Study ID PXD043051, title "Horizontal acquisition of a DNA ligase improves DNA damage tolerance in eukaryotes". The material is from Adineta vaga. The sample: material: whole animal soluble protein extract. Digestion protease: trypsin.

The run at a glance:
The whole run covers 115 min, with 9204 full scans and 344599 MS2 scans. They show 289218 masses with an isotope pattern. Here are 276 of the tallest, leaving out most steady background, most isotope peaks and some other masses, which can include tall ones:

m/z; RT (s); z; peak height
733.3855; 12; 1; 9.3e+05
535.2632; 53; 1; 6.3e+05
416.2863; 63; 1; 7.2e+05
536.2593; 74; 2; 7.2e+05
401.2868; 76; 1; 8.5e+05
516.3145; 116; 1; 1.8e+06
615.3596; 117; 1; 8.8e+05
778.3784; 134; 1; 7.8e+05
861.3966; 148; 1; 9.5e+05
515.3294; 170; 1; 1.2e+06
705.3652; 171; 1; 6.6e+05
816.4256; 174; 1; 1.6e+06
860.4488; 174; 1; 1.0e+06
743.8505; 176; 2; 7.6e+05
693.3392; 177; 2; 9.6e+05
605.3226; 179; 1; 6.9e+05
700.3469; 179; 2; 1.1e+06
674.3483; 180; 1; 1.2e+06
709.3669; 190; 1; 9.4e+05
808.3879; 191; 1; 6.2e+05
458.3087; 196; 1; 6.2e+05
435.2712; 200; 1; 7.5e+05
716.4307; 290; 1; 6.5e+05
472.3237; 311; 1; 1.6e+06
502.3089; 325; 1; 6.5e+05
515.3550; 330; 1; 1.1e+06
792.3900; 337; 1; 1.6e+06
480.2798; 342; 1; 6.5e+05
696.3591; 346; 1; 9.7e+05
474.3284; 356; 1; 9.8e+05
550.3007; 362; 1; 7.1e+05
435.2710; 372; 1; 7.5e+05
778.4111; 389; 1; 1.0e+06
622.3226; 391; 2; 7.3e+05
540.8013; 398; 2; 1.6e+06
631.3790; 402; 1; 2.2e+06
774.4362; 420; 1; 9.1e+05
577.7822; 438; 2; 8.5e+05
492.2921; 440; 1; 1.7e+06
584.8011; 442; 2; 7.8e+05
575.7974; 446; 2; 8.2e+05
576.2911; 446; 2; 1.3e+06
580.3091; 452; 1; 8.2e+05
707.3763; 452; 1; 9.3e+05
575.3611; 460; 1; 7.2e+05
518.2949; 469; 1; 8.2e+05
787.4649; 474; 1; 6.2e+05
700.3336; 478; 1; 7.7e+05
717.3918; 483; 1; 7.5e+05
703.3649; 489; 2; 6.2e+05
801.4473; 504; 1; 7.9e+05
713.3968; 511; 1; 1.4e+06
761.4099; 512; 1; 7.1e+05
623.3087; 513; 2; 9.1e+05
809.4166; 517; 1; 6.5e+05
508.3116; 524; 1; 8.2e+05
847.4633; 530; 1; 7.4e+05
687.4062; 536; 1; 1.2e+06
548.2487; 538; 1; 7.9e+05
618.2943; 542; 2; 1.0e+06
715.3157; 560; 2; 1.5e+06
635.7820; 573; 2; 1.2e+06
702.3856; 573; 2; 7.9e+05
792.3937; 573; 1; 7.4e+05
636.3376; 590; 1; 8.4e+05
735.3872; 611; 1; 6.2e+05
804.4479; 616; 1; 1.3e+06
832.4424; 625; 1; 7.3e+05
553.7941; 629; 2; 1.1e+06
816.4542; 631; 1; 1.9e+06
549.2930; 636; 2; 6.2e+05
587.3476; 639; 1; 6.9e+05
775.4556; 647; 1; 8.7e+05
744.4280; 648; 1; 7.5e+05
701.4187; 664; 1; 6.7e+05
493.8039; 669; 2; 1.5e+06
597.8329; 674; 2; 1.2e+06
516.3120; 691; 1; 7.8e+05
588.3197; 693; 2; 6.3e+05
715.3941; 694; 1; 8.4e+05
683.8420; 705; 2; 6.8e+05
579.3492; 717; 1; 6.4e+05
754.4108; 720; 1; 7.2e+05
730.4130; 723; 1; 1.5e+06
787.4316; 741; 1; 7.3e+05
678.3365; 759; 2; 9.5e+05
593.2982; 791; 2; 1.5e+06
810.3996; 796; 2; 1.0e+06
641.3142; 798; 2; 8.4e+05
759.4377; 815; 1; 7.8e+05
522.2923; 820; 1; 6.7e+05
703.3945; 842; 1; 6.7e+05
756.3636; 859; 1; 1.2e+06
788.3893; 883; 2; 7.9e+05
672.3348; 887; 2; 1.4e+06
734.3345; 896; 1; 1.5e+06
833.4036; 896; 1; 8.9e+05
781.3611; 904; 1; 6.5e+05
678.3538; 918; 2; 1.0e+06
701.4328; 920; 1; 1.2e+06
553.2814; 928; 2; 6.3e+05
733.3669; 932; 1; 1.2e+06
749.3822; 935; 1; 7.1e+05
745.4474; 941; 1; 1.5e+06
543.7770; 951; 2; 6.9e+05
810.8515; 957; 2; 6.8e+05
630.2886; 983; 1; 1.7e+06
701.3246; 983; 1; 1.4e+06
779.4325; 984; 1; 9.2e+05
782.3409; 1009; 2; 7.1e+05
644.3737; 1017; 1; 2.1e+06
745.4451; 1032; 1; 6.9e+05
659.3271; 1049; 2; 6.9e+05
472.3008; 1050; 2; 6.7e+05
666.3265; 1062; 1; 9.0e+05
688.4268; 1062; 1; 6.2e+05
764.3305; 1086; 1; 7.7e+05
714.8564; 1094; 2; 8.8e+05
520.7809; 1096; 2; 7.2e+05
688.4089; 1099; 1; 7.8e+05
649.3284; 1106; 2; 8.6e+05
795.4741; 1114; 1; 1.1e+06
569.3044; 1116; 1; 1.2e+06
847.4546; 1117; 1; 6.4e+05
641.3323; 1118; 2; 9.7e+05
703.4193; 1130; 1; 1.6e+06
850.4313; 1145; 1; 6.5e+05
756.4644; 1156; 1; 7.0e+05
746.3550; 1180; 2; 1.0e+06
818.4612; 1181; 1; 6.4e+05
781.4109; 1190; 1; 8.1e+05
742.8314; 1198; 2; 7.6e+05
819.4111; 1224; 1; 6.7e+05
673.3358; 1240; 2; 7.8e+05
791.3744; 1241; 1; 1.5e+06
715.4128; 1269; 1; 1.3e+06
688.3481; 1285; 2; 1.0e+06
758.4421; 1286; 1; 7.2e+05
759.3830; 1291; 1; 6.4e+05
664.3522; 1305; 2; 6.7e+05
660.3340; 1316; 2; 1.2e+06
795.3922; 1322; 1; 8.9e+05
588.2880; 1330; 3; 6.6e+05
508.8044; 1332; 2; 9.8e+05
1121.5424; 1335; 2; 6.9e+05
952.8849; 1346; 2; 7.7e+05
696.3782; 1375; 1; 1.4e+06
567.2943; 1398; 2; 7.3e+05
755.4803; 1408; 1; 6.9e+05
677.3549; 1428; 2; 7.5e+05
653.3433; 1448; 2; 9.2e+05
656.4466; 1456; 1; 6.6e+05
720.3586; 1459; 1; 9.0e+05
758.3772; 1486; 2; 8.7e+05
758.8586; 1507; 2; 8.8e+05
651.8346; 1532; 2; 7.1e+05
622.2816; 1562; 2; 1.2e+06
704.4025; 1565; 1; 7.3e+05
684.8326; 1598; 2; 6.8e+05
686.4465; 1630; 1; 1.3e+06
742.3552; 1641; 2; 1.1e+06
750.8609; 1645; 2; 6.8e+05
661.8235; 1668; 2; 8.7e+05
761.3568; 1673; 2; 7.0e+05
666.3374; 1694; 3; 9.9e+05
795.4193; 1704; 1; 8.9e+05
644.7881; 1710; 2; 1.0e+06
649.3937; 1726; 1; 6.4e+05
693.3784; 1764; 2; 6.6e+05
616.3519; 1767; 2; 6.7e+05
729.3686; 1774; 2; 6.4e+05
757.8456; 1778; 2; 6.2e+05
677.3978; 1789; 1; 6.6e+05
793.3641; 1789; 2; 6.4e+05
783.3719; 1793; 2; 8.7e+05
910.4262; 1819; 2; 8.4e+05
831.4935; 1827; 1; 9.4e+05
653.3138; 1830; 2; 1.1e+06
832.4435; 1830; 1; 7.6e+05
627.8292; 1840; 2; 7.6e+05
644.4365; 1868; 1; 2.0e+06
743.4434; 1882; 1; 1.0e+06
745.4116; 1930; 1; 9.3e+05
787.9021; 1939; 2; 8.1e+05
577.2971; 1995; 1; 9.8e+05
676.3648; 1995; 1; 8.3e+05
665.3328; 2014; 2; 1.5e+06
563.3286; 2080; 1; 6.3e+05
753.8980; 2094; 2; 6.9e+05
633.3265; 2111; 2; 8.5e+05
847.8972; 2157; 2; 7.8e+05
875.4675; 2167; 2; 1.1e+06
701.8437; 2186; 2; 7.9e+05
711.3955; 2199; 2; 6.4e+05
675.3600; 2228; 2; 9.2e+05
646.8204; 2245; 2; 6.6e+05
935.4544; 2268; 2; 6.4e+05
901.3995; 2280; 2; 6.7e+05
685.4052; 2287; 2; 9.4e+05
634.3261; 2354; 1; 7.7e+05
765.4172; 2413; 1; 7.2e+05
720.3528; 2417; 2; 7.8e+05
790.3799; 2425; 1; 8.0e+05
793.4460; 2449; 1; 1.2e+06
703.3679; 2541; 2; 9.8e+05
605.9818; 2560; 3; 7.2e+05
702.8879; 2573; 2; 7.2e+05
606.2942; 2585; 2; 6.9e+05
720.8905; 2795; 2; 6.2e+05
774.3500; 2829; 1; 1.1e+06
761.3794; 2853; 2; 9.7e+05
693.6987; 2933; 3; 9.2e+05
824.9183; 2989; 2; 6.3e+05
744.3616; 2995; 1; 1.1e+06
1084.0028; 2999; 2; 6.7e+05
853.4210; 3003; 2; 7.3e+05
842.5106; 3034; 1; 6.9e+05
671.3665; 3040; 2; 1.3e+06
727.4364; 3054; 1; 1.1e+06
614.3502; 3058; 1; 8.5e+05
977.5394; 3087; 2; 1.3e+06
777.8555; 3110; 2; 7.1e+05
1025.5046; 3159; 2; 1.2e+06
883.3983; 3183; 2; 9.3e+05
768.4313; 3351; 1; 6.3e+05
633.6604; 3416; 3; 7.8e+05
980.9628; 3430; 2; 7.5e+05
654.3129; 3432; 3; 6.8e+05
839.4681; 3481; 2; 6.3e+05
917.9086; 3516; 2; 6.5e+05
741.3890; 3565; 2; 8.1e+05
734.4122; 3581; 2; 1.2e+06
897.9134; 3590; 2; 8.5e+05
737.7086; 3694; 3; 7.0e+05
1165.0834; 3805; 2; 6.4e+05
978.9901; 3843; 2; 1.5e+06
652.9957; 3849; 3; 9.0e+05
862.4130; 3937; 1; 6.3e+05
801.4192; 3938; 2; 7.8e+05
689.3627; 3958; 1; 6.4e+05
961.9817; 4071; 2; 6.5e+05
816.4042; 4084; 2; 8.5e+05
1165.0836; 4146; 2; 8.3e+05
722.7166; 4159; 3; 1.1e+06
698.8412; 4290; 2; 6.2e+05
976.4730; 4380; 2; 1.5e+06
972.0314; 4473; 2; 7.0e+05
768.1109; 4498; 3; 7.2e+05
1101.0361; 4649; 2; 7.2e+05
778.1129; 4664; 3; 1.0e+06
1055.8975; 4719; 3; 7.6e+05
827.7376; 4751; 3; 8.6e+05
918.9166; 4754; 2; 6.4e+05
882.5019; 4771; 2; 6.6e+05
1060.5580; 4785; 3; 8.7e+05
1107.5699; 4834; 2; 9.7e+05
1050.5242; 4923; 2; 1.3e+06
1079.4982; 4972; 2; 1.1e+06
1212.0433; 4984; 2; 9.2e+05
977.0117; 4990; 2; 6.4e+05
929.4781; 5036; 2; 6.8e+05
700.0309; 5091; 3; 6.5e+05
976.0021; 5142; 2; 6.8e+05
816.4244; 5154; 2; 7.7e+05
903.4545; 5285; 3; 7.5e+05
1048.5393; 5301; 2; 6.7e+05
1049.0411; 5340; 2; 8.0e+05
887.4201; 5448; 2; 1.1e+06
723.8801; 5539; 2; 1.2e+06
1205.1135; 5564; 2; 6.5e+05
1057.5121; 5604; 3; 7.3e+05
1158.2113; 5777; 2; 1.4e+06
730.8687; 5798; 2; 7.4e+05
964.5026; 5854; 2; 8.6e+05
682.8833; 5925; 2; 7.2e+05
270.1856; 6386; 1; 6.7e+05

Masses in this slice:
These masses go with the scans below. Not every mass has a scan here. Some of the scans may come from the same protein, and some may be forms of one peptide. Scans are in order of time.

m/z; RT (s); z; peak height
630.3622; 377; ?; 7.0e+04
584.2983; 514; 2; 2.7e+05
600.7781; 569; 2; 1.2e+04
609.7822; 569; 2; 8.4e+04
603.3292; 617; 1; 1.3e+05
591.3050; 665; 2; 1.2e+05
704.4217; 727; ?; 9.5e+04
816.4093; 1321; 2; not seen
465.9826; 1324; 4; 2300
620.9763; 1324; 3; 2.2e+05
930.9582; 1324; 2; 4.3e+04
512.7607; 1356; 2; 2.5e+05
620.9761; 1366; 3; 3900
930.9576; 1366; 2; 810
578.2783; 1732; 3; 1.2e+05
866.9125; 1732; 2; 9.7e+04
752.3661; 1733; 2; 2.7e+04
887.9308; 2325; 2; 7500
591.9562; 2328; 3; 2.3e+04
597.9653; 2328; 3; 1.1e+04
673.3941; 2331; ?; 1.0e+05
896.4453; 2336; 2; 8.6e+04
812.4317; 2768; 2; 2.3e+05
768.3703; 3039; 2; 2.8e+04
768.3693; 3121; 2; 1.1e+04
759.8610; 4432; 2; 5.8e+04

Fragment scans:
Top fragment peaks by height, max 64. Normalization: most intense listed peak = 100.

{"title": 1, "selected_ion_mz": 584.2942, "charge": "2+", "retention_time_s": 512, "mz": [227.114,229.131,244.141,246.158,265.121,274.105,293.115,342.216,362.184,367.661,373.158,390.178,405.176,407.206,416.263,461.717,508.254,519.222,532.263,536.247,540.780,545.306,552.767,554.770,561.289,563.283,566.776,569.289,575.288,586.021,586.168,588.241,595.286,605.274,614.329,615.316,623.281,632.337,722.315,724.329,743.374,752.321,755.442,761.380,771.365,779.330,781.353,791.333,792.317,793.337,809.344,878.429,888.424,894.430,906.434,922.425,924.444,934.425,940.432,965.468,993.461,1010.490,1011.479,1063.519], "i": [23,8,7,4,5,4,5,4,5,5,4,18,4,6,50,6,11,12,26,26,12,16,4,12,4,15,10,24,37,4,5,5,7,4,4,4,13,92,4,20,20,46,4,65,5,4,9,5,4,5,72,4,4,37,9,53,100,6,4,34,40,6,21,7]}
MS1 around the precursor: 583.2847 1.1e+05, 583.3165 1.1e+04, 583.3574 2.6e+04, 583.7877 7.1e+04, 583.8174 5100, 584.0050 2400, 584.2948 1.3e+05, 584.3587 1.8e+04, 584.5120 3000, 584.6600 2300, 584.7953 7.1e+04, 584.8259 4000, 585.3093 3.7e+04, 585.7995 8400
Peaks accounted for: 227.114 is b2-NH3, 229.131 is y2-NH3, 244.141 is b2, 246.158 is y2, 265.121 is YE-CO internal, 274.105 is SEG internal, 293.115 is YE internal, 342.216 is y3-NH3, 367.661 is b6-H2O^2, 390.178 is b3-NH3, 405.176 is b7^2, 407.206 is b3, 416.263 is y4, 461.717 is b8^2, 508.254 is a4, 519.222 is b4-NH3, 532.263 is y9-NH3^2, 536.247 is b4, 540.780 is y9^2, 545.306 is y5, 575.288 is precursor-H2O^2, 595.286 is a5, 605.274 is b5-H2O, 614.329 is y6-H2O, 615.316 is y6-NH3, 623.281 is b5, 632.337 is y6, 724.329 is a6, 743.374 is y7-H2O, 752.321 is b6, 761.380 is y7, 781.353 is a7, 791.333 is b7-H2O, 792.317 is b7-NH3, 809.344 is b7, 894.430 is a8, 906.434 is y8-H2O, 922.425 is b8, 924.444 is y8, 965.468 is a9, 993.461 is b9, 1063.519 is y9-NH3
Putative peptide: SRYESEGLAR (confidence 0.99)

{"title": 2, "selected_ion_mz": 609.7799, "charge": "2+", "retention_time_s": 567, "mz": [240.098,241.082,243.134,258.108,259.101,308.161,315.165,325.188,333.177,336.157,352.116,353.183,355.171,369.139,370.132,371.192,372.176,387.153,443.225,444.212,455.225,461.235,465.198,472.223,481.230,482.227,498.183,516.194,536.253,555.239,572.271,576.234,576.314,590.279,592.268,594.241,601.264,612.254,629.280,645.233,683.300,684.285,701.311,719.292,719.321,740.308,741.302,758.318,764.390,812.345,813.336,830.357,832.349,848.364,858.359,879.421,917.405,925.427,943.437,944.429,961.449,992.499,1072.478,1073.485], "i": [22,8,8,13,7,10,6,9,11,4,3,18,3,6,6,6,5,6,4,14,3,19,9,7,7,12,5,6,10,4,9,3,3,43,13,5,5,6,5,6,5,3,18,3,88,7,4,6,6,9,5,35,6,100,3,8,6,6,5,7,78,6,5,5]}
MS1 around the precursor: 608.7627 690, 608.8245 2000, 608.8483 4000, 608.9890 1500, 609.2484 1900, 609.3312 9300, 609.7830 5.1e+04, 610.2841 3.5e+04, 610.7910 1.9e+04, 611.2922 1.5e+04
Peaks accounted for: 240.098 is b2-H2O, 241.082 is b2-NH3, 243.134 is LE internal, 258.108 is b2, 315.165 is y3-H2O, 333.177 is y3, 353.183 is b3-H2O, 369.139 is EEQ-H2O internal, 371.192 is b3, 372.176 is LEE internal, 387.153 is EEQ internal, 443.225 is y4-H2O, 444.212 is y4-NH3, 461.235 is y4, 472.223 is y8-H2O^2, 481.230 is y8^2, 482.227 is b4-H2O, 516.194 is EEEQ internal, 536.253 is y9-H2O^2, 572.271 is y5-H2O, 590.279 is y5, 601.264 is precursor-NH3^2, 612.254 is b5-NH3, 629.280 is b5, 701.311 is y6-H2O, 719.321 is y6, 740.308 is b6-H2O, 758.318 is b6, 830.357 is y7-H2O, 848.364 is y7, 943.437 is y8-H2O, 944.429 is y8-NH3, 961.449 is y8, 1072.478 is y9-NH3, 1073.485 is y9-NH3 M+1
Putative peptide: EQLEEEQEGK (confidence 0.99)

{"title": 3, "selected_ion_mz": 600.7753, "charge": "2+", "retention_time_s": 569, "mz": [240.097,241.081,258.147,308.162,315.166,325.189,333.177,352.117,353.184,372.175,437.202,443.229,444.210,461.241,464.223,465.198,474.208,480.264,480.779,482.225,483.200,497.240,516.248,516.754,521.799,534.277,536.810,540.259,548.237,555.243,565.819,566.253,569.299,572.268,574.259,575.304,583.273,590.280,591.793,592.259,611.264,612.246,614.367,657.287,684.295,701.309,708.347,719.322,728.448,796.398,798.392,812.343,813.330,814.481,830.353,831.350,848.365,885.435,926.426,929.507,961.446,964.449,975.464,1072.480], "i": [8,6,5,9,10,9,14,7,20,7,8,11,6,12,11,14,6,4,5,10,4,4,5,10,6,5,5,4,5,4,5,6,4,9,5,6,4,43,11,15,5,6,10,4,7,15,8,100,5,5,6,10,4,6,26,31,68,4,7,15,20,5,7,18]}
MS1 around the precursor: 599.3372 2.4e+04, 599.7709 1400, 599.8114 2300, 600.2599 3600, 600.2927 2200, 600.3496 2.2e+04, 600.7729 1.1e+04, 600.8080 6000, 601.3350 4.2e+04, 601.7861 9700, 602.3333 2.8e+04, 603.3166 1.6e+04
Relative to scan 2, the neutral mass is about 18.01 Da lighter. Shared peaks include that scan's y3, y4, y5, y6, y7 and y8. Moved by the same mass: scan 2's b2 to 240.097, b3 to 353.184, b5 to 611.264.
Peaks accounted for: 240.097 is b2, 315.166 is y3-H2O, 325.189 is a3, 333.177 is y3, 353.184 is b3, 372.175 is LEE internal, 443.229 is y4-H2O, 444.210 is y4-NH3, 461.241 is y4, 465.198 is b4-NH3, 482.225 is b4, 572.268 is y5-H2O, 583.273 is a5, 590.280 is y5, 592.259 is precursor-NH3^2, 611.264 is b5, 701.309 is y6-H2O, 719.322 is y6, 830.353 is y7-H2O, 848.365 is y7, 961.446 is y8, 1072.480 is y9-NH3
Putative peptide: [-18.0106]-EQLEEEQEGK (confidence 0.75) or another sequence or form (confidence 0.25)

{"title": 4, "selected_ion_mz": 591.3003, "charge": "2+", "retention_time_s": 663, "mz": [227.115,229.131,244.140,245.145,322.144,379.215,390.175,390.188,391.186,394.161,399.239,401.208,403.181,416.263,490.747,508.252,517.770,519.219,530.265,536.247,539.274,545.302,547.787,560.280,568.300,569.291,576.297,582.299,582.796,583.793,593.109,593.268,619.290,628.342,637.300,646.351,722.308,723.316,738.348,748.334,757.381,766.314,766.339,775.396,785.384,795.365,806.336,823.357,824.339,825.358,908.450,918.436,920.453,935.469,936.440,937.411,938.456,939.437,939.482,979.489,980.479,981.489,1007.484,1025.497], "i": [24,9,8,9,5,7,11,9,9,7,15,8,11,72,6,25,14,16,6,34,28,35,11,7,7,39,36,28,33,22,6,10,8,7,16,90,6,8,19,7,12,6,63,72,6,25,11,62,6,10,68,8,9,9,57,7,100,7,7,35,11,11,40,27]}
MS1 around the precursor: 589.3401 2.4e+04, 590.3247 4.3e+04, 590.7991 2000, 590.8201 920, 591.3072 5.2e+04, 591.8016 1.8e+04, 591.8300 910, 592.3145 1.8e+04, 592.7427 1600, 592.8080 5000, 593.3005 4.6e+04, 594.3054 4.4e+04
Peaks accounted for: -
Putative peptide: no reliable match

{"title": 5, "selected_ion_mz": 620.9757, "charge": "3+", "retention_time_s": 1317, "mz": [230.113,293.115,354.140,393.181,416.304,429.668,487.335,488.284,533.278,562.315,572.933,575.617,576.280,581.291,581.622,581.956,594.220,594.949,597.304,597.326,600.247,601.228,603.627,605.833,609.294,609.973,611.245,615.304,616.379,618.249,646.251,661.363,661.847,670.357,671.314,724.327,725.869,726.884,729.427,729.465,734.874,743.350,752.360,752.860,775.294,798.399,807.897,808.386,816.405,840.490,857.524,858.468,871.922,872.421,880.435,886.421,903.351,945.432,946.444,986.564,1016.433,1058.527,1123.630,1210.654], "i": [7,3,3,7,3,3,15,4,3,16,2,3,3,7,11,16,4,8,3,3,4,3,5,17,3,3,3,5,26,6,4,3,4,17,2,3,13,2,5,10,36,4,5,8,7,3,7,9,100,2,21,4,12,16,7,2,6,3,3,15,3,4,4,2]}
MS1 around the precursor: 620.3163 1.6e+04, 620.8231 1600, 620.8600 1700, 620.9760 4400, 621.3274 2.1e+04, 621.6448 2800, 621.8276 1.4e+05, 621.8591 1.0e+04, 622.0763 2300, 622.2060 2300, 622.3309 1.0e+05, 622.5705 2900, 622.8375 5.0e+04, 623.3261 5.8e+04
Peaks accounted for: 230.113 is b2, 293.115 is YE internal, 354.140 is ESH internal, 393.181 is b3, 416.304 is y3, 429.668 is b7-NH3^2, 487.335 is y4, 562.315 is y9^2, 597.326 is y10-NH3^2, 605.833 is y10^2, 615.304 is precursor-NH3^3, 616.379 is y5, 661.847 is y11-NH3^2, 670.357 is y11^2, 725.869 is y12-H2O^2, 729.465 is y6, 734.874 is y12^2, 807.897 is y13-NH3^2, 816.405 is y13^2, 840.490 is y7-NH3, 857.524 is y7, 871.922 is y14-NH3^2, 872.421 is y14-NH3^2 M+1, 880.435 is y14^2, 986.564 is y8, 1123.630 is y9, 1210.654 is y10
Putative peptide: TQYEESHEQIEALRK (confidence 0.99)

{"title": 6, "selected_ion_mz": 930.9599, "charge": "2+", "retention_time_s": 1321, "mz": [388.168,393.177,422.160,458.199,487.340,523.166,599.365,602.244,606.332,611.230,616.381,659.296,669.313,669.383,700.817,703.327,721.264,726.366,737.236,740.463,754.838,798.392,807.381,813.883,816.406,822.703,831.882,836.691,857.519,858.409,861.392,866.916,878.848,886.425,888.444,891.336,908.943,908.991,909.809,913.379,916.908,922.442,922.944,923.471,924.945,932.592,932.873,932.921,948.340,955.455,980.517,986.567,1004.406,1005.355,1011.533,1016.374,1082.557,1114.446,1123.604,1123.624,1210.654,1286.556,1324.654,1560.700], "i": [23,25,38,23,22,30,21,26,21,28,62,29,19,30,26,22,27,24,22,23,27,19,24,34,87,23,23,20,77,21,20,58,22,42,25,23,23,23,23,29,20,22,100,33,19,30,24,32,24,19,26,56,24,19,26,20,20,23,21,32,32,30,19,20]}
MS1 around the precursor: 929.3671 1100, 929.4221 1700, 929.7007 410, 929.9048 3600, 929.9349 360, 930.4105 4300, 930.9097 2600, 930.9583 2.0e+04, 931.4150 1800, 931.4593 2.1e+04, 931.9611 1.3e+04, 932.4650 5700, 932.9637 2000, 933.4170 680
The same neutral mass as scan 5, at another charge and at about the same time. The peaks in common include that scan's b3, y4, y5, y7, y8, y9, y10 and y13^2.
Peaks accounted for: 393.177 is b3, 487.340 is y4, 616.381 is y5, 721.264 is b6-NH3, 726.366 is y12-NH3^2, 816.406 is y13^2, 857.519 is y7, 922.442 is precursor-NH3^2, 986.567 is y8, 1004.406 is b8, 1114.446 is b9-H2O, 1123.624 is y9, 1210.654 is y10
Putative peptide: TQYEESHEQIEALRK (confidence 0.99)

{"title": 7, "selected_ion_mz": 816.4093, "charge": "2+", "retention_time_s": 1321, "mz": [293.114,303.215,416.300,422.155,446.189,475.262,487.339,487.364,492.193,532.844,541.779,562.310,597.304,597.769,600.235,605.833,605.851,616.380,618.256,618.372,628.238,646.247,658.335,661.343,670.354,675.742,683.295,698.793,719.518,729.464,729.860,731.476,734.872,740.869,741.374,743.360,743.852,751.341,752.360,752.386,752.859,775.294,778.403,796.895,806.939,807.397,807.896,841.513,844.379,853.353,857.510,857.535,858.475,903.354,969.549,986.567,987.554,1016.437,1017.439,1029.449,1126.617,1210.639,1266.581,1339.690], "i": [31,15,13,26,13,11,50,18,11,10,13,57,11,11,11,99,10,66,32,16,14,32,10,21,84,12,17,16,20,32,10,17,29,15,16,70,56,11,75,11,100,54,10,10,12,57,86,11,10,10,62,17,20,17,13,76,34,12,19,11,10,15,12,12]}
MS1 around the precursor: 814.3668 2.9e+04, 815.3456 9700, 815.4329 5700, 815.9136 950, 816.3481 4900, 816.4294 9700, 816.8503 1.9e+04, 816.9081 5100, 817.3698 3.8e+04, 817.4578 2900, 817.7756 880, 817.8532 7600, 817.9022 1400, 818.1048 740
Compared with scan 6, this peptide measures about 229.10 Da lighter. Recurring here: that scan's y4, y5, y7 and y8. Shifted by that mass: that scan's b8 to 775.294 (b6 here).
Peaks accounted for: 293.114 is b2, 303.215 is y2, 416.300 is y3, 422.155 is b3, 487.339 is y4, 562.310 is y9^2, 605.833 is y10^2, 616.380 is y5, 618.256 is a5, 628.238 is b5-H2O, 646.247 is b5, 661.343 is y11-H2O^2, 670.354 is y11^2, 729.464 is y6, 734.872 is y12^2, 743.360 is b12^2, 775.294 is b6, 807.397 is precursor-H2O^2, 807.896 is precursor-NH3^2, 857.510 is y7, 903.354 is b7, 969.549 is y8-NH3, 986.567 is y8, 1016.437 is b8, 1339.690 is y11
Putative peptide: YEESHEQIEALRK (confidence 0.99)

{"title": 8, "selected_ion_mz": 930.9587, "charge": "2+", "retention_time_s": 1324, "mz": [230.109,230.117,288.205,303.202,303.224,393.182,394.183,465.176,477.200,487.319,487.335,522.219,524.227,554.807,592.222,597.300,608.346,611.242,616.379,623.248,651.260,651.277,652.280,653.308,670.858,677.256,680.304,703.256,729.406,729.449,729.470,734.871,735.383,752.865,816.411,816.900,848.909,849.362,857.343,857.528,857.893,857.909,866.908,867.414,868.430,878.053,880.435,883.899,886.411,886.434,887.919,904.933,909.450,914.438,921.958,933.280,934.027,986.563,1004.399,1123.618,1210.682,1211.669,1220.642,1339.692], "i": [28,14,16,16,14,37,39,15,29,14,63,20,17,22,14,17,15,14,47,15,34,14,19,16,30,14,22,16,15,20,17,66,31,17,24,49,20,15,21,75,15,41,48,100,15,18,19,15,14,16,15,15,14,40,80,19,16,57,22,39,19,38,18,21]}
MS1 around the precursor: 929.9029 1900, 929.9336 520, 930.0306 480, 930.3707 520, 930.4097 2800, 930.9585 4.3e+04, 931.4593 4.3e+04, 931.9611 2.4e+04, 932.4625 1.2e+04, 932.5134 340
Same precursor as scan 6 and at about the same time. Recurring here: scan 6's b3, b8, y4, y5, y7, y8, y9 and y13^2.
Peaks accounted for: 230.117 is b2, 393.182 is b3, 487.335 is y4, 522.219 is b4, 616.379 is y5, 651.260 is b5, 729.470 is y6, 734.871 is y12^2, 816.411 is y13^2, 848.909 is b14-H2O^2, 857.343 is b7-H2O, 857.528 is y7, 857.909 is b14^2, 880.435 is y14^2, 921.958 is precursor-H2O^2, 986.563 is y8, 1004.399 is b8, 1123.618 is y9, 1339.692 is y11
Putative peptide: TQYEESHEQIEALRK (confidence 0.99)

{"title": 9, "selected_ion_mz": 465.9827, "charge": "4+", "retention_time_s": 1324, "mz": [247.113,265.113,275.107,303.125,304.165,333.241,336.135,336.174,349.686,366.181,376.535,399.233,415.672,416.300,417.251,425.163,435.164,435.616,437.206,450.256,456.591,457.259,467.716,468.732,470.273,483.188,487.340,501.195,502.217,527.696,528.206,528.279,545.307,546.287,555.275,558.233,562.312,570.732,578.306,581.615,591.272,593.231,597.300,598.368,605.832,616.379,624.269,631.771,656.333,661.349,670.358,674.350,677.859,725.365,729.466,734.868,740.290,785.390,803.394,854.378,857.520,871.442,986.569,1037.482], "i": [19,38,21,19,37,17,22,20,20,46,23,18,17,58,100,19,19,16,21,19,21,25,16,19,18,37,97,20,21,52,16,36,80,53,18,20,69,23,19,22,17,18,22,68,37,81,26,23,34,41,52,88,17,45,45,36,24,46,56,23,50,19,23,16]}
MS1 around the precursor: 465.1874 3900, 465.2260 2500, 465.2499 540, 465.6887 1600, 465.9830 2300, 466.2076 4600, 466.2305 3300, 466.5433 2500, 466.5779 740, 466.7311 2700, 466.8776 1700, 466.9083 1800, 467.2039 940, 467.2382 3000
The same neutral mass as scan 8, at another charge and at about the same time. The peaks in common include scan 8's y4, y5, y6, y7, y8 and y12^2.
Peaks accounted for: 416.300 is y3, 470.273 is EALR internal, 483.188 is EESH internal, 487.340 is y4, 562.312 is y9^2, 598.368 is y5-H2O, 605.832 is y10^2, 616.379 is y5, 661.349 is y11-H2O^2, 670.358 is y11^2, 729.466 is y6, 734.868 is y12^2, 857.520 is y7, 871.442 is y14-H2O^2, 986.569 is y8
Putative peptide: TQYEESHEQIEALRK (confidence 0.99)

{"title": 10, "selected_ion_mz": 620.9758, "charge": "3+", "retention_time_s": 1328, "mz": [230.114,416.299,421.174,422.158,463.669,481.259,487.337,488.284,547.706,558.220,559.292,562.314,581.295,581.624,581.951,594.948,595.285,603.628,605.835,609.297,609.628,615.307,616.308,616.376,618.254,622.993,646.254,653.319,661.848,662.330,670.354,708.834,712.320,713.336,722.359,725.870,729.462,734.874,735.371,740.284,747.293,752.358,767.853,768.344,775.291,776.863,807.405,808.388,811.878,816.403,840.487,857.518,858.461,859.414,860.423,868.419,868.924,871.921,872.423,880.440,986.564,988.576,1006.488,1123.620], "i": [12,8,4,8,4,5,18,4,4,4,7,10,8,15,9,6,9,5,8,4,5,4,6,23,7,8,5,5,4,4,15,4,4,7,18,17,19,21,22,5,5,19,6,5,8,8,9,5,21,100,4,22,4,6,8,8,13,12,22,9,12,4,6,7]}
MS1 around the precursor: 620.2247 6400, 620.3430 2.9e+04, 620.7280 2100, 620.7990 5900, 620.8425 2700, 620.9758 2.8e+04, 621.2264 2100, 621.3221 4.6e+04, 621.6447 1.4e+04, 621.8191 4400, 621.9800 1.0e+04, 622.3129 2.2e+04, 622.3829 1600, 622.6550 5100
The same precursor as scan 5 and at about the same time. Recurring here: scan 5's y8, y9, y9^2, y10^2, y11^2, y12^2, y13^2 and y14^2.
Peaks accounted for: 230.114 is b2, 416.299 is y3, 421.174 is QYE internal, 422.158 is YEE internal, 487.337 is y4, 558.220 is b9-NH3^2, 562.314 is y9^2, 605.835 is y10^2, 615.307 is precursor-NH3^3, 616.376 is y5, 661.848 is y11-NH3^2, 670.354 is y11^2, 725.870 is y12-H2O^2, 729.462 is y6, 734.874 is y12^2, 735.371 is y12^2 M+1, 807.405 is y13-H2O^2, 816.403 is y13^2, 840.487 is y7-NH3, 857.518 is y7, 871.921 is y14-NH3^2, 872.423 is y14-NH3^2 M+1, 880.440 is y14^2, 986.564 is y8, 1123.620 is y9
Putative peptide: TQYEESHEQIEALRK (confidence 0.99)

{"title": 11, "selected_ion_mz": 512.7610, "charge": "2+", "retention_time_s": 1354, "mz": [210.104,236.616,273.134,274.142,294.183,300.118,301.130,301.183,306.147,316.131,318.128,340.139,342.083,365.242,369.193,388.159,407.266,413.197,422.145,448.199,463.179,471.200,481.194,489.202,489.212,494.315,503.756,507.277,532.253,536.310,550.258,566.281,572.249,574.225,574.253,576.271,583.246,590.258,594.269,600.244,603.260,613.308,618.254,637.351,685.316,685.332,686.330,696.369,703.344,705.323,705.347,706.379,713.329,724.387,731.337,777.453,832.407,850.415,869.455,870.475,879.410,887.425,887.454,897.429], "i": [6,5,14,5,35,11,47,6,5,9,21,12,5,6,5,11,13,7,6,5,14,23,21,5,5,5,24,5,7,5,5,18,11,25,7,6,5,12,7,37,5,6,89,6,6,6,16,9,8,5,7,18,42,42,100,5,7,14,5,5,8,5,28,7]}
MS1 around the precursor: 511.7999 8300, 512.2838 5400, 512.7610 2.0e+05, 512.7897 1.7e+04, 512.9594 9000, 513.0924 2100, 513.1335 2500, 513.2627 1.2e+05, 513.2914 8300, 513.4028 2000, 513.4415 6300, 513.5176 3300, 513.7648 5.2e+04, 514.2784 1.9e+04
Peaks accounted for: 273.134 is a2, 294.183 is y2, 301.130 is b2, 388.159 is b3, 407.266 is y3, 471.200 is b4-H2O, 481.194 is YSTE internal, 489.212 is b4, 503.756 is precursor-H2O^2, 536.310 is y4, 590.258 is a5, 600.244 is b5-H2O, 618.254 is b5, 637.351 is y5, 703.344 is a6, 706.379 is y6-H2O, 713.329 is b6-H2O, 724.387 is y6, 731.337 is b6, 887.454 is y7
Putative peptide: HYSTELFK (confidence 0.99)

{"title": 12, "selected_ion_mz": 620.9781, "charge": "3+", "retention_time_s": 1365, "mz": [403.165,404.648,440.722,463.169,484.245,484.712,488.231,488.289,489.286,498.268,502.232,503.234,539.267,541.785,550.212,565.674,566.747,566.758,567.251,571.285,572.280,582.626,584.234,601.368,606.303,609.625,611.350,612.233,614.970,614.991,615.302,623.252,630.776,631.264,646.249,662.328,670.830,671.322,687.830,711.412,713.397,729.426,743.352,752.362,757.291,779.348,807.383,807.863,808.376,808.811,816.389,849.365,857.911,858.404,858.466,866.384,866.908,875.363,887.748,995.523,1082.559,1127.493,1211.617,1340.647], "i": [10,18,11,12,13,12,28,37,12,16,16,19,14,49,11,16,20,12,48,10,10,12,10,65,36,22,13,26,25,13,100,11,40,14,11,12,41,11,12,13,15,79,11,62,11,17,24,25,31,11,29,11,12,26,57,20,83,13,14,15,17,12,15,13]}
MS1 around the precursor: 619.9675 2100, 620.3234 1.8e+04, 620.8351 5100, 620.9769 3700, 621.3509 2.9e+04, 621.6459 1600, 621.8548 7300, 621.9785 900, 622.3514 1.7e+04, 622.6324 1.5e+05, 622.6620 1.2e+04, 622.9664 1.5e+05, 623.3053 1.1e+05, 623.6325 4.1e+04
Peaks accounted for: 488.289 is y4, 498.268 is y8^2, 502.232 is b8^2, 541.785 is y9^2, 550.212 is QYEE internal, 566.747 is b9^2, 601.368 is y5, 606.303 is y10^2, 614.970 is precursor-H2O^3, 615.302 is precursor-NH3^3, 630.776 is b10^2, 670.830 is y11^2, 711.412 is y6-H2O, 729.426 is y6, 743.352 is y12-H2O^2, 752.362 is y12^2, 779.348 is b6, 807.383 is y13-H2O^2, 807.863 is y13-NH3^2, 816.389 is y13^2, 849.365 is b7-NH3, 857.911 is y14-H2O^2, 858.404 is y14-NH3^2, 858.466 is y7, 866.384 is b7, 866.908 is y14^2, 995.523 is y8, 1082.559 is y9, 1211.617 is y10, 1340.647 is y11
Putative peptide: KTQYEESHEQIEALR (confidence 0.99)

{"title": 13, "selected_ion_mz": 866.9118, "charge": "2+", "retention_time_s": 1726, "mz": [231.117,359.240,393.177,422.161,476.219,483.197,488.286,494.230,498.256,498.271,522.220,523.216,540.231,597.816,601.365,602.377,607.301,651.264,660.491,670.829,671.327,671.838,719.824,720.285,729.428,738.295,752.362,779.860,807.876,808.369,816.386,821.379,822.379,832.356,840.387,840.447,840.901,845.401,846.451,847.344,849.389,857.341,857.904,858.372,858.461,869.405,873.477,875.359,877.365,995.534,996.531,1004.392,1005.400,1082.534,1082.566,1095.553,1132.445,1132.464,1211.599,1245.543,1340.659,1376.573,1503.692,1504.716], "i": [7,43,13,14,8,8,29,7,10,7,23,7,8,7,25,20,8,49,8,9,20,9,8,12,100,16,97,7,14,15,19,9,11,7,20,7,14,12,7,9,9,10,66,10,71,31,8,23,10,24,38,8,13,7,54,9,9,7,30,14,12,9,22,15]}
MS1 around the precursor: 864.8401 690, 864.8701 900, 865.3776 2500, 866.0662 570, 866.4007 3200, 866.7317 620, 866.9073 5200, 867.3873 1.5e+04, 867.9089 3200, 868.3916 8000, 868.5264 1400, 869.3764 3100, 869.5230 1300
Against scan 9, this peptide measures about 128.09 Da lighter. Shifted by that mass: that scan's y4 to 359.240 (y3 here), y5 to 488.286 (y4 here), y6 to 601.365 (y5 here), y7 to 729.428 (y6 here), y8 to 858.461 (y7 here).
Peaks accounted for: 359.240 is y3, 393.177 is b3, 488.286 is y4, 498.271 is y8^2, 522.220 is b4, 601.365 is y5, 651.264 is b5, 670.829 is y11^2, 720.285 is b6-H2O, 729.428 is y6, 738.295 is b6, 752.362 is y12^2, 779.860 is b13^2, 807.876 is y13-NH3^2, 816.386 is y13^2, 840.447 is y7-H2O, 857.341 is b7-H2O, 857.904 is precursor-H2O^2, 858.461 is y7, 875.359 is b7, 995.534 is y8, 1004.392 is b8, 1082.566 is y9, 1132.445 is b9, 1211.599 is y10, 1245.543 is b10, 1340.659 is y11, 1503.692 is y12
Putative peptide: TQYEESHEQIEALR (confidence 0.99)

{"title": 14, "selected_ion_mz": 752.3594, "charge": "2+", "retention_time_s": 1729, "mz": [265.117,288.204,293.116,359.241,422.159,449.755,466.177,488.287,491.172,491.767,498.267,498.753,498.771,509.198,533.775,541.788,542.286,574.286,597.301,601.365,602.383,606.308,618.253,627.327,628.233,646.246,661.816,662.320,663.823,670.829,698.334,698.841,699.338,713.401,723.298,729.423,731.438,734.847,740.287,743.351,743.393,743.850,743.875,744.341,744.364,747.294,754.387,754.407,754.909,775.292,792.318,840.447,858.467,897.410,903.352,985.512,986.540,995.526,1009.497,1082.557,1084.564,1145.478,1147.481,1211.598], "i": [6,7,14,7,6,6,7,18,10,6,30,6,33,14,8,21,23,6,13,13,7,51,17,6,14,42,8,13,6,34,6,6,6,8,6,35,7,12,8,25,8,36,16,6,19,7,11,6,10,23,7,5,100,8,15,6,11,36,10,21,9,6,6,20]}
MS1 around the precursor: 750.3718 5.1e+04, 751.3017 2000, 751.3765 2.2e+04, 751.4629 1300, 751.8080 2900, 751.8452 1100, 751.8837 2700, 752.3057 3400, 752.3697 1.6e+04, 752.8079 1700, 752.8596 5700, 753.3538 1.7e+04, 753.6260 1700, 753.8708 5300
Against scan 7, this peptide measures about 128.10 Da lighter. Recurring here: that scan's b2, b3, b5, b6 and b7. Shifted by that mass: scan 7's y3 to 288.204 (y2 here), y4 to 359.241 (y3 here), y5 to 488.287 (y4 here), y6 to 601.365 (y5 here), y7 to 729.423 (y6 here).
Peaks accounted for: 265.117 is a2, 288.204 is y2, 293.116 is b2, 359.241 is y3, 422.159 is b3, 488.287 is y4, 491.172 is b4-H2O, 498.267 is y8^2, 498.771 is y8^2 M+1, 509.198 is b4, 541.788 is y9^2, 542.286 is y9^2 M+1, 597.301 is y10-H2O^2, 601.365 is y5, 606.308 is y10^2, 618.253 is a5, 628.233 is b5-H2O, 646.246 is b5, 661.816 is y11-H2O^2, 662.320 is y11-NH3^2, 670.829 is y11^2, 729.423 is y6, 743.351 is precursor-H2O^2, 743.850 is precursor-NH3^2, 747.294 is a6, 775.292 is b6, 840.447 is y7-H2O, 858.467 is y7, 903.352 is b7, 995.526 is y8, 1082.557 is y9, 1145.478 is b9, 1211.598 is y10
Putative peptide: YEESHEQIEALR (confidence 0.99)

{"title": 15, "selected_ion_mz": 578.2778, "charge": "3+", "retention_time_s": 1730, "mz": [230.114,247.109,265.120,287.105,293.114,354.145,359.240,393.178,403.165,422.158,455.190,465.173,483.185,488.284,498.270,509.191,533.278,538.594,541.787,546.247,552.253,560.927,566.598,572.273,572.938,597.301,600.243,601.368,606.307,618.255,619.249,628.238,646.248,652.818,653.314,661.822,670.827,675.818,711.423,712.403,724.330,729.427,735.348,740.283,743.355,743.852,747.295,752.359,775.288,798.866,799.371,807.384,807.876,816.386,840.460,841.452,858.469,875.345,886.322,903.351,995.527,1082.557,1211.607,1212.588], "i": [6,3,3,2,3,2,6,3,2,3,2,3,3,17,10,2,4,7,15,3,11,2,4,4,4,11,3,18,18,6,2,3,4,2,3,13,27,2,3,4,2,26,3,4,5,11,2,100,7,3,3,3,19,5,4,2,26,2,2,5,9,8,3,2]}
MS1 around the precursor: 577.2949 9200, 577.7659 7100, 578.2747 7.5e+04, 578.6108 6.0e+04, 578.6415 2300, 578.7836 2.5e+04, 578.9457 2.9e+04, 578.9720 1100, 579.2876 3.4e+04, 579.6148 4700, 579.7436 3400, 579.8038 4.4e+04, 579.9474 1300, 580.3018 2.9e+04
Same neutral mass as scan 13, in a different charge state and at about the same time. Recurring here: scan 13's y7, y8, y8^2, y9, y10, y11^2, y12^2 and y13^2.
Peaks accounted for: 230.114 is b2, 265.120 is YE-CO internal, 293.114 is YE internal, 359.240 is y3, 393.178 is b3, 422.158 is YEE internal, 483.185 is EESH internal, 488.284 is y4, 498.270 is y8^2, 509.191 is YEES internal, 541.787 is y9^2, 572.273 is precursor-H2O^3, 597.301 is y10-H2O^2, 601.368 is y5, 606.307 is y10^2, 661.822 is y11-H2O^2, 670.827 is y11^2, 711.423 is y6-H2O, 712.403 is y6-NH3, 729.427 is y6, 743.355 is y12-H2O^2, 743.852 is y12-NH3^2, 752.359 is y12^2, 807.384 is y13-H2O^2, 807.876 is y13-NH3^2, 816.386 is y13^2, 840.460 is y7-H2O, 841.452 is y7-NH3, 858.469 is y7, 875.345 is b7, 995.527 is y8, 1082.557 is y9, 1211.607 is y10
Putative peptide: TQYEESHEQIEALR (confidence 0.99)

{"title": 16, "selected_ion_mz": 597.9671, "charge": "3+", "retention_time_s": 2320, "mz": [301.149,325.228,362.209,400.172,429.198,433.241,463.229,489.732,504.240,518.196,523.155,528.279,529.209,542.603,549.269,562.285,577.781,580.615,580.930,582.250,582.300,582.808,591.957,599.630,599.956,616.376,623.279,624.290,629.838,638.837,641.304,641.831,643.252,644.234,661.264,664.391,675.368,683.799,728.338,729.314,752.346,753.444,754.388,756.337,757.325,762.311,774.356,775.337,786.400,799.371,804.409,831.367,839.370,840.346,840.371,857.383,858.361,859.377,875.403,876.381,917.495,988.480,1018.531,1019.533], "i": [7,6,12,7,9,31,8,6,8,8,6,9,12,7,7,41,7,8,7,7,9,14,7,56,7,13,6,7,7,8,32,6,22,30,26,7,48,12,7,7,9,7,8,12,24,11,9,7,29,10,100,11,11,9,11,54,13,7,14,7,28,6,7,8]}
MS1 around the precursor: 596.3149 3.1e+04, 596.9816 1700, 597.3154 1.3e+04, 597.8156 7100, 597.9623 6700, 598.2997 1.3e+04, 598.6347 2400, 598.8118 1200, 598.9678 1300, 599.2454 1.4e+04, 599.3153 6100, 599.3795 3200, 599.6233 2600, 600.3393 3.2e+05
Peaks accounted for: 362.209 is y3, 400.172 is b3-NH3, 429.198 is b7-H2O^2, 433.241 is y4, 518.196 is C[+57.0215]EDI internal, 529.209 is b4-NH3, 562.285 is y5, 591.957 is precursor-H2O^3, 643.252 is b5-H2O, 644.234 is b5-NH3, 661.264 is b5, 675.368 is y6, 756.337 is b6-H2O, 757.325 is b6-NH3, 774.356 is b6, 786.400 is y7-H2O, 804.409 is y7, 857.383 is b7-H2O, 858.361 is b7-NH3, 875.403 is b7, 917.495 is y8, 988.480 is b8, 1018.531 is y9, 1019.533 is y9 M+1
Putative peptide: QKC[+57.0215]EDITIELEASQK (confidence 0.99)

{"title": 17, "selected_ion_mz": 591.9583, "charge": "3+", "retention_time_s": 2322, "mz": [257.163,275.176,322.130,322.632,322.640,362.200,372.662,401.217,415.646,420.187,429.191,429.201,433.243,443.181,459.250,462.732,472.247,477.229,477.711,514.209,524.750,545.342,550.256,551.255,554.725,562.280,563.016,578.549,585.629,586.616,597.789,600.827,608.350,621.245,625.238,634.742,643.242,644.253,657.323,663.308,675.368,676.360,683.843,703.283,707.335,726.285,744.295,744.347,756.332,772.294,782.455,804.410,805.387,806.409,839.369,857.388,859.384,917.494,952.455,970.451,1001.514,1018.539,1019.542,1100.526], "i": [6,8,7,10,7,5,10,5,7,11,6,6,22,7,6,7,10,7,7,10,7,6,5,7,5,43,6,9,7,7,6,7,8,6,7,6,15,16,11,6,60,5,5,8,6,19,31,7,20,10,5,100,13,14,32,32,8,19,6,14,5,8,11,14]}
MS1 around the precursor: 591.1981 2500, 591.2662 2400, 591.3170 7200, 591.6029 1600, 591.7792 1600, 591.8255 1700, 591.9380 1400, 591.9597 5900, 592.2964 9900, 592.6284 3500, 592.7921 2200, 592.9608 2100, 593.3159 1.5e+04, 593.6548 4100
Peaks accounted for: 257.163 is b2, 275.176 is y2, 322.130 is b5^2, 362.200 is y3, 420.187 is b7-H2O^2, 429.191 is b7^2, 433.243 is y4, 459.250 is y8^2, 477.229 is b8-NH3^2, 550.256 is b9^2, 562.280 is y5, 597.789 is b10-H2O^2, 625.238 is b5-H2O, 643.242 is b5, 675.368 is y6, 756.332 is b6, 804.410 is y7, 805.387 is b14-H2O^2, 839.369 is b7-H2O, 857.388 is b7, 917.494 is y8, 952.455 is b8-H2O, 970.451 is b8, 1001.514 is y9-NH3, 1018.539 is y9
Putative peptide: QKC[+57.0215]ED[-18.0106]ITIELEASQK (confidence 0.45) or QKC[+57.0215]E[-18.0106]DITIELEASQK (confidence 0.40)
The site of the modification is ambiguous.

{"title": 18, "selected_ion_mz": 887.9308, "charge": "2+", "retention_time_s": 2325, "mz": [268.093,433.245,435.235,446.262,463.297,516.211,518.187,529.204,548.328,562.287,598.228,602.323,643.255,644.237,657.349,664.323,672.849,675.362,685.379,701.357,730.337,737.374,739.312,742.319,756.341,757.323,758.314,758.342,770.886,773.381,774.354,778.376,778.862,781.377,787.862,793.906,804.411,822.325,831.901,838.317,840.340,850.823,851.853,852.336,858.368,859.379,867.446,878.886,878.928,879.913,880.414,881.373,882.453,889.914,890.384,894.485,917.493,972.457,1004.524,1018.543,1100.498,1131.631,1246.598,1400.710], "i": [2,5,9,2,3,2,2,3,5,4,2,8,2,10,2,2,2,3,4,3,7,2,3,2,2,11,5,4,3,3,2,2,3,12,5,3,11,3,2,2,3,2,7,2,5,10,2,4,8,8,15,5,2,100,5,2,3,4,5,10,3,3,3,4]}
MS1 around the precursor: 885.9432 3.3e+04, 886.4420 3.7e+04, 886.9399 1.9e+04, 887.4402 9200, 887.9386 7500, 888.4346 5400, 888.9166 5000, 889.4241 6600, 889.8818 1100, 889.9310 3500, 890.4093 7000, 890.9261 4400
Compared with scan 16, this peptide measures about 17.03 Da lighter. Shared peaks include that scan's y4, y5, y6, y7, y8 and y9. Moved by the same mass: that scan's b5 to 644.237, b6 to 757.323, b7 to 858.368.
Peaks accounted for: 433.245 is y4, 529.204 is b4, 562.287 is y5, 644.237 is b5, 657.349 is y6-H2O, 675.362 is y6, 739.312 is b6-H2O, 757.323 is b6, 804.411 is y7, 858.368 is b7, 878.928 is precursor-H2O^2, 917.493 is y8, 1018.543 is y9, 1100.498 is b9, 1131.631 is y10
Putative peptide: [-17.0265]-QKC[+57.0215]EDITIELEASQK (confidence 0.99)

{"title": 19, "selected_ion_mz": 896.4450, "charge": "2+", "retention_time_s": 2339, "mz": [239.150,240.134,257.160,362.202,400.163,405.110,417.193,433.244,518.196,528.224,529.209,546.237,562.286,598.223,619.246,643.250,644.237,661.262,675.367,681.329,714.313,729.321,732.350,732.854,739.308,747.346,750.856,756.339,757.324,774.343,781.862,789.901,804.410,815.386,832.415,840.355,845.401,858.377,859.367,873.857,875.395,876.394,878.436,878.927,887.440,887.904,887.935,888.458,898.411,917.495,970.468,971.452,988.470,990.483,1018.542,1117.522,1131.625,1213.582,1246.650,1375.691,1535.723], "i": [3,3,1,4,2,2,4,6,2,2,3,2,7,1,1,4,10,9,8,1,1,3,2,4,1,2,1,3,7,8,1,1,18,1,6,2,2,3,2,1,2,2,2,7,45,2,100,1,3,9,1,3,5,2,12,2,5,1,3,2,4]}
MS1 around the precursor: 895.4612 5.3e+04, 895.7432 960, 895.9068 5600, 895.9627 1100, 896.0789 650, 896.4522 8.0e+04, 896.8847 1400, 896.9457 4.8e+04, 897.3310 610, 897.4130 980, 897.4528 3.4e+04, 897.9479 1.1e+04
Same neutral mass as scan 16, in a different charge state and at about the same time. The peaks in common include that scan's b8, y3, y4, y5, y6, y7, y8 and y9.
Peaks accounted for: 239.150 is b2-H2O, 240.134 is b2-NH3, 257.160 is b2, 362.202 is y3, 400.163 is b3-NH3, 405.110 is C[+57.0215]ED internal, 417.193 is b3, 433.244 is y4, 528.224 is b4-H2O, 529.209 is b4-NH3, 546.237 is b4, 562.286 is y5, 643.250 is b5-H2O, 644.237 is b5-NH3, 661.262 is b5, 675.367 is y6, 750.856 is b13-NH3^2, 756.339 is b6-H2O, 757.324 is b6-NH3, 774.343 is b6, 804.410 is y7, 832.415 is y14^2, 858.377 is b7-NH3, 875.395 is b7, 876.394 is b7 M+1, 887.440 is precursor-H2O^2, 887.935 is precursor-NH3^2, 917.495 is y8, 970.468 is b8-H2O, 971.452 is b8-NH3, 988.470 is b8, 1018.542 is y9, 1117.522 is b9, 1131.625 is y10, 1213.582 is b10-NH3, 1246.650 is y11, 1375.691 is y12, 1535.723 is y13
Putative peptide: QKC[+57.0215]EDITIELEASQK (confidence 0.99)

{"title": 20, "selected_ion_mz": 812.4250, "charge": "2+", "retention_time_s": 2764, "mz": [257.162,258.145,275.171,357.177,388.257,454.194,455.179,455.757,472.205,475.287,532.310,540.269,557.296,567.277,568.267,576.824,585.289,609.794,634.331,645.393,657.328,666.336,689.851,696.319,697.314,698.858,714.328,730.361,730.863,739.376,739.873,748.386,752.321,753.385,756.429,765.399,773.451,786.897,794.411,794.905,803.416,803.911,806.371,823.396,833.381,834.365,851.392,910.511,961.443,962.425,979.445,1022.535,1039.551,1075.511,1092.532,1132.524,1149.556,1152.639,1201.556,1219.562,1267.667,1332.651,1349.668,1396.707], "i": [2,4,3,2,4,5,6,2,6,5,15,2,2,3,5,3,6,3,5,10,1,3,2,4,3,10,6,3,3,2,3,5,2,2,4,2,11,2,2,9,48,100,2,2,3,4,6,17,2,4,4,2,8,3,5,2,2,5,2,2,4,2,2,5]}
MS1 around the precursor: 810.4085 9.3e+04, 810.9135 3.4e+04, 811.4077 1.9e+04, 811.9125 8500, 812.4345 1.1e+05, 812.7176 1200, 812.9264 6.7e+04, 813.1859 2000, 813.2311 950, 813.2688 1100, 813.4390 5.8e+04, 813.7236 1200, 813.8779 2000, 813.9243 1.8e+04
Peaks accounted for: -
Putative peptide: unassigned

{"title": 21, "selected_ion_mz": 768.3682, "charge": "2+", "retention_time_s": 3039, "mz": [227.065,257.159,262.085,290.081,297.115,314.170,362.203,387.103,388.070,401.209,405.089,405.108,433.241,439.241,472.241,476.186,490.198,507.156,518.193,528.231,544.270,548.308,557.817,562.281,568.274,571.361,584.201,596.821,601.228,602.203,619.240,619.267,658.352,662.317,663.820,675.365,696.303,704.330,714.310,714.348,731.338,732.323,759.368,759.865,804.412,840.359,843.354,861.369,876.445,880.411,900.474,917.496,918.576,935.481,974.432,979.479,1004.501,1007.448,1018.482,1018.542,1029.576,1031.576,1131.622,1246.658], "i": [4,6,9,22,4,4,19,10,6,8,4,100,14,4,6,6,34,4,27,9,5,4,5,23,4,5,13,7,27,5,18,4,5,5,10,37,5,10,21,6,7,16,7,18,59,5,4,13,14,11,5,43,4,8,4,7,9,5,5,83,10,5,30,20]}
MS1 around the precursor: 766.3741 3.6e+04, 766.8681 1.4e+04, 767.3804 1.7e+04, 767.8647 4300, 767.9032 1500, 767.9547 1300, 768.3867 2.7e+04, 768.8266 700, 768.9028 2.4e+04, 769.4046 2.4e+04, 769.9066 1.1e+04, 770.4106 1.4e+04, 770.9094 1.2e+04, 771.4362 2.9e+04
Relative to scan 19, the neutral mass is about 256.15 Da lighter. Recurring here: that scan's y4, y5, y6, y7, y8, y9, y10 and y11. Shifted by that mass: scan 19's b4 to 290.081 (b2 here), b5 to 405.108 (b3 here), b6 to 518.193 (b4 here), b7 to 619.240 (b5 here), b8 to 732.323 (b6 here).
Peaks accounted for: 257.159 is y2-H2O, 262.085 is a2, 290.081 is b2, 314.170 is LEA internal, 362.203 is y3, 387.103 is b3-H2O, 405.108 is b3, 433.241 is y4, 490.198 is a4, 518.193 is b4, 544.270 is y5-H2O, 562.281 is y5, 601.228 is b5-H2O, 619.240 is b5, 675.365 is y6, 704.330 is a6, 714.310 is b6-H2O, 732.323 is b6, 759.368 is precursor-H2O^2, 759.865 is precursor-NH3^2, 804.412 is y7, 843.354 is b7-H2O, 861.369 is b7, 900.474 is y8-NH3, 917.496 is y8, 1018.542 is y9, 1131.622 is y10, 1246.658 is y11
Putative peptide: C[+57.0215]EDITIELEASQK (confidence 0.99)

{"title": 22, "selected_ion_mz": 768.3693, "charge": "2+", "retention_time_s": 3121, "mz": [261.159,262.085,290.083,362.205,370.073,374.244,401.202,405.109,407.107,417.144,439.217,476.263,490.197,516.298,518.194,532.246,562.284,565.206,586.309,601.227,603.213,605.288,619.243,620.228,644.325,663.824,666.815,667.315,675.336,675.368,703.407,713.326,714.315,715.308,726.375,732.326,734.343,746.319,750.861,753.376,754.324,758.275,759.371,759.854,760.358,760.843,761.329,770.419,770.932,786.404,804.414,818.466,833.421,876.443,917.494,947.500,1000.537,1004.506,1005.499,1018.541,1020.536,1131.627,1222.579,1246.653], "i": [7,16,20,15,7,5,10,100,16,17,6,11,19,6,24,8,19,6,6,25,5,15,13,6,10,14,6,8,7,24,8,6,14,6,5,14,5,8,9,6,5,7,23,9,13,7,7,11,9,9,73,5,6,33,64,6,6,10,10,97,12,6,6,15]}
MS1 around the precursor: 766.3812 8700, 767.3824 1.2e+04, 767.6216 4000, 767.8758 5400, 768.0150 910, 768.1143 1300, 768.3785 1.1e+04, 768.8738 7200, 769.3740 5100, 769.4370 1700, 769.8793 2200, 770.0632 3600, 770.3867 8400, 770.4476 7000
Same precursor as scan 21. Shared peaks include scan 21's y3, y5, y6, y7, y8, y9, y10 and y11.
Peaks accounted for: 262.085 is a2, 290.083 is b2, 362.205 is y3, 401.202 is LEAS internal, 405.109 is b3, 490.197 is a4, 518.194 is b4, 562.284 is y5, 601.227 is b5-H2O, 619.243 is b5, 675.368 is y6, 714.315 is b6-H2O, 732.326 is b6, 759.371 is precursor-H2O^2, 759.854 is precursor-NH3^2, 760.358 is precursor-NH3^2 M+1, 786.404 is y7-H2O, 804.414 is y7, 917.494 is y8, 1000.537 is y9-H2O, 1018.541 is y9, 1131.627 is y10, 1246.653 is y11
Putative peptide: C[+57.0215]EDITIELEASQK (confidence 0.99)

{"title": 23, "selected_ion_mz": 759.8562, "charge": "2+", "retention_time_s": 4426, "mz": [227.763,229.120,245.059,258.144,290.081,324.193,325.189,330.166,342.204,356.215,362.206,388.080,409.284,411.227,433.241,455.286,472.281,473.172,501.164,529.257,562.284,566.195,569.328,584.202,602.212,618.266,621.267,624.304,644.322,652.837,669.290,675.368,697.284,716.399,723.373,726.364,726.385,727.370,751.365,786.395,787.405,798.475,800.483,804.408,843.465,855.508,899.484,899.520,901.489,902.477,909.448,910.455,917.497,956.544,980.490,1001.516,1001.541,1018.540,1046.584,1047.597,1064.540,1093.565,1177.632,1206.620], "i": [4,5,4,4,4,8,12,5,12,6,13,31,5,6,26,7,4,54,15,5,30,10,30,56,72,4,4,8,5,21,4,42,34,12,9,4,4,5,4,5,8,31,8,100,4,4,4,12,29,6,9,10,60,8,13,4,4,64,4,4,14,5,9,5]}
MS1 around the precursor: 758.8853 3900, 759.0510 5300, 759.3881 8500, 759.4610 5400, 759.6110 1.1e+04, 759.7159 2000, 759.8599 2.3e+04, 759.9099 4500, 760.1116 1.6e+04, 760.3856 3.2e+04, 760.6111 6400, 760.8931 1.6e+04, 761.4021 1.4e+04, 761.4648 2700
Relative to scan 21, this peptide measures about 17.02 Da lighter. Recurring here: scan 21's y3, y4, y5, y6, y7, y8 and y9. Shifted by that mass: that scan's b3 to 388.080, b4 to 501.164, b5 to 602.212.
Peaks accounted for: 229.120 is DI internal, 245.059 is a2, 258.144 is y2-NH3, 330.166 is DIT internal, 356.215 is IEL internal, 362.206 is y3, 388.080 is b3, 433.241 is y4, 473.172 is a4, 501.164 is b4, 562.284 is y5, 584.202 is b5-H2O, 602.212 is b5, 675.368 is y6, 697.284 is b6-H2O, 786.395 is y7-H2O, 804.408 is y7, 899.484 is y8-H2O, 917.497 is y8, 1001.516 is y9-NH3, 1018.540 is y9
Putative peptide: C[+39.9949]EDITIELEASQK (confidence 0.70) or another sequence or form (confidence 0.30)

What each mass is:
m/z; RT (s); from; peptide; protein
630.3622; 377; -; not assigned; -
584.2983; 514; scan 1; SRYESEGLAR; Myosin heavy chain (A0A814BX04)
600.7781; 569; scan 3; [-18.0106]-EQLEEEQEGK (uncertain); Myosin heavy chain (A0A814BX04), if the peptide is right
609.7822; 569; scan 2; EQLEEEQEGK; Myosin heavy chain (A0A814BX04)
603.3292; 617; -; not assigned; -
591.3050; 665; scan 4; not assigned; -
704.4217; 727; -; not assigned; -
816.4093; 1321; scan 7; YEESHEQIEALRK; Myosin heavy chain (A0A814BX04)
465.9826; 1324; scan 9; TQYEESHEQIEALRK; Myosin heavy chain (A0A814BX04)
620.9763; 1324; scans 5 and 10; TQYEESHEQIEALRK; Myosin heavy chain (A0A814BX04)
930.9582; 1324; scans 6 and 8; TQYEESHEQIEALRK; Myosin heavy chain (A0A814BX04)
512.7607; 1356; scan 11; HYSTELFK; Myosin heavy chain (A0A814BX04)
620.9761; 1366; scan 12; KTQYEESHEQIEALR; Myosin heavy chain (A0A814BX04)
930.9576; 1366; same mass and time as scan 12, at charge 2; KTQYEESHEQIEALR; Myosin heavy chain (A0A814BX04)
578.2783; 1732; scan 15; TQYEESHEQIEALR; Myosin heavy chain (A0A814BX04)
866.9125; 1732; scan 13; TQYEESHEQIEALR; Myosin heavy chain (A0A814BX04)
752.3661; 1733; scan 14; YEESHEQIEALR; Myosin heavy chain (A0A814BX04)
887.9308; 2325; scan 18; [-17.0265]-QKC[+57.0215]EDITIELEASQK; Myosin heavy chain (A0A814BX04)
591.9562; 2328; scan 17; QKC[+57.0215]ED[-18.0106]ITIELEASQK (site uncertain); Myosin heavy chain (A0A814BX04)
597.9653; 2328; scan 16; QKC[+57.0215]EDITIELEASQK; Myosin heavy chain (A0A814BX04)
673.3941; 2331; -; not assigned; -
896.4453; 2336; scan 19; QKC[+57.0215]EDITIELEASQK; Myosin heavy chain (A0A814BX04)
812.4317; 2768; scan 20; not assigned; -
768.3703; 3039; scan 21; C[+57.0215]EDITIELEASQK; Myosin heavy chain (A0A814BX04)
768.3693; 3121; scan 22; C[+57.0215]EDITIELEASQK; Myosin heavy chain (A0A814BX04)
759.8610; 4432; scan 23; C[+39.9949]EDITIELEASQK (uncertain); Myosin heavy chain (A0A814BX04), if the peptide is right

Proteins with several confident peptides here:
- Scans 1, 2, 5, 6, 7, 8, 9, 10, 11, 12, 13, 14, 15, 16, 17, 18, 19, 21 and 22: 10 peptides of Myosin heavy chain (EDS130_LOCUS11407, A0A814BX04, Adineta ricciae). These scans cover residues 1346-1355, 1374-1383, 1459-1473, 1477-1484 and 1486-1501 of its 1960 residues. Scans 3 and 23 may belong here too.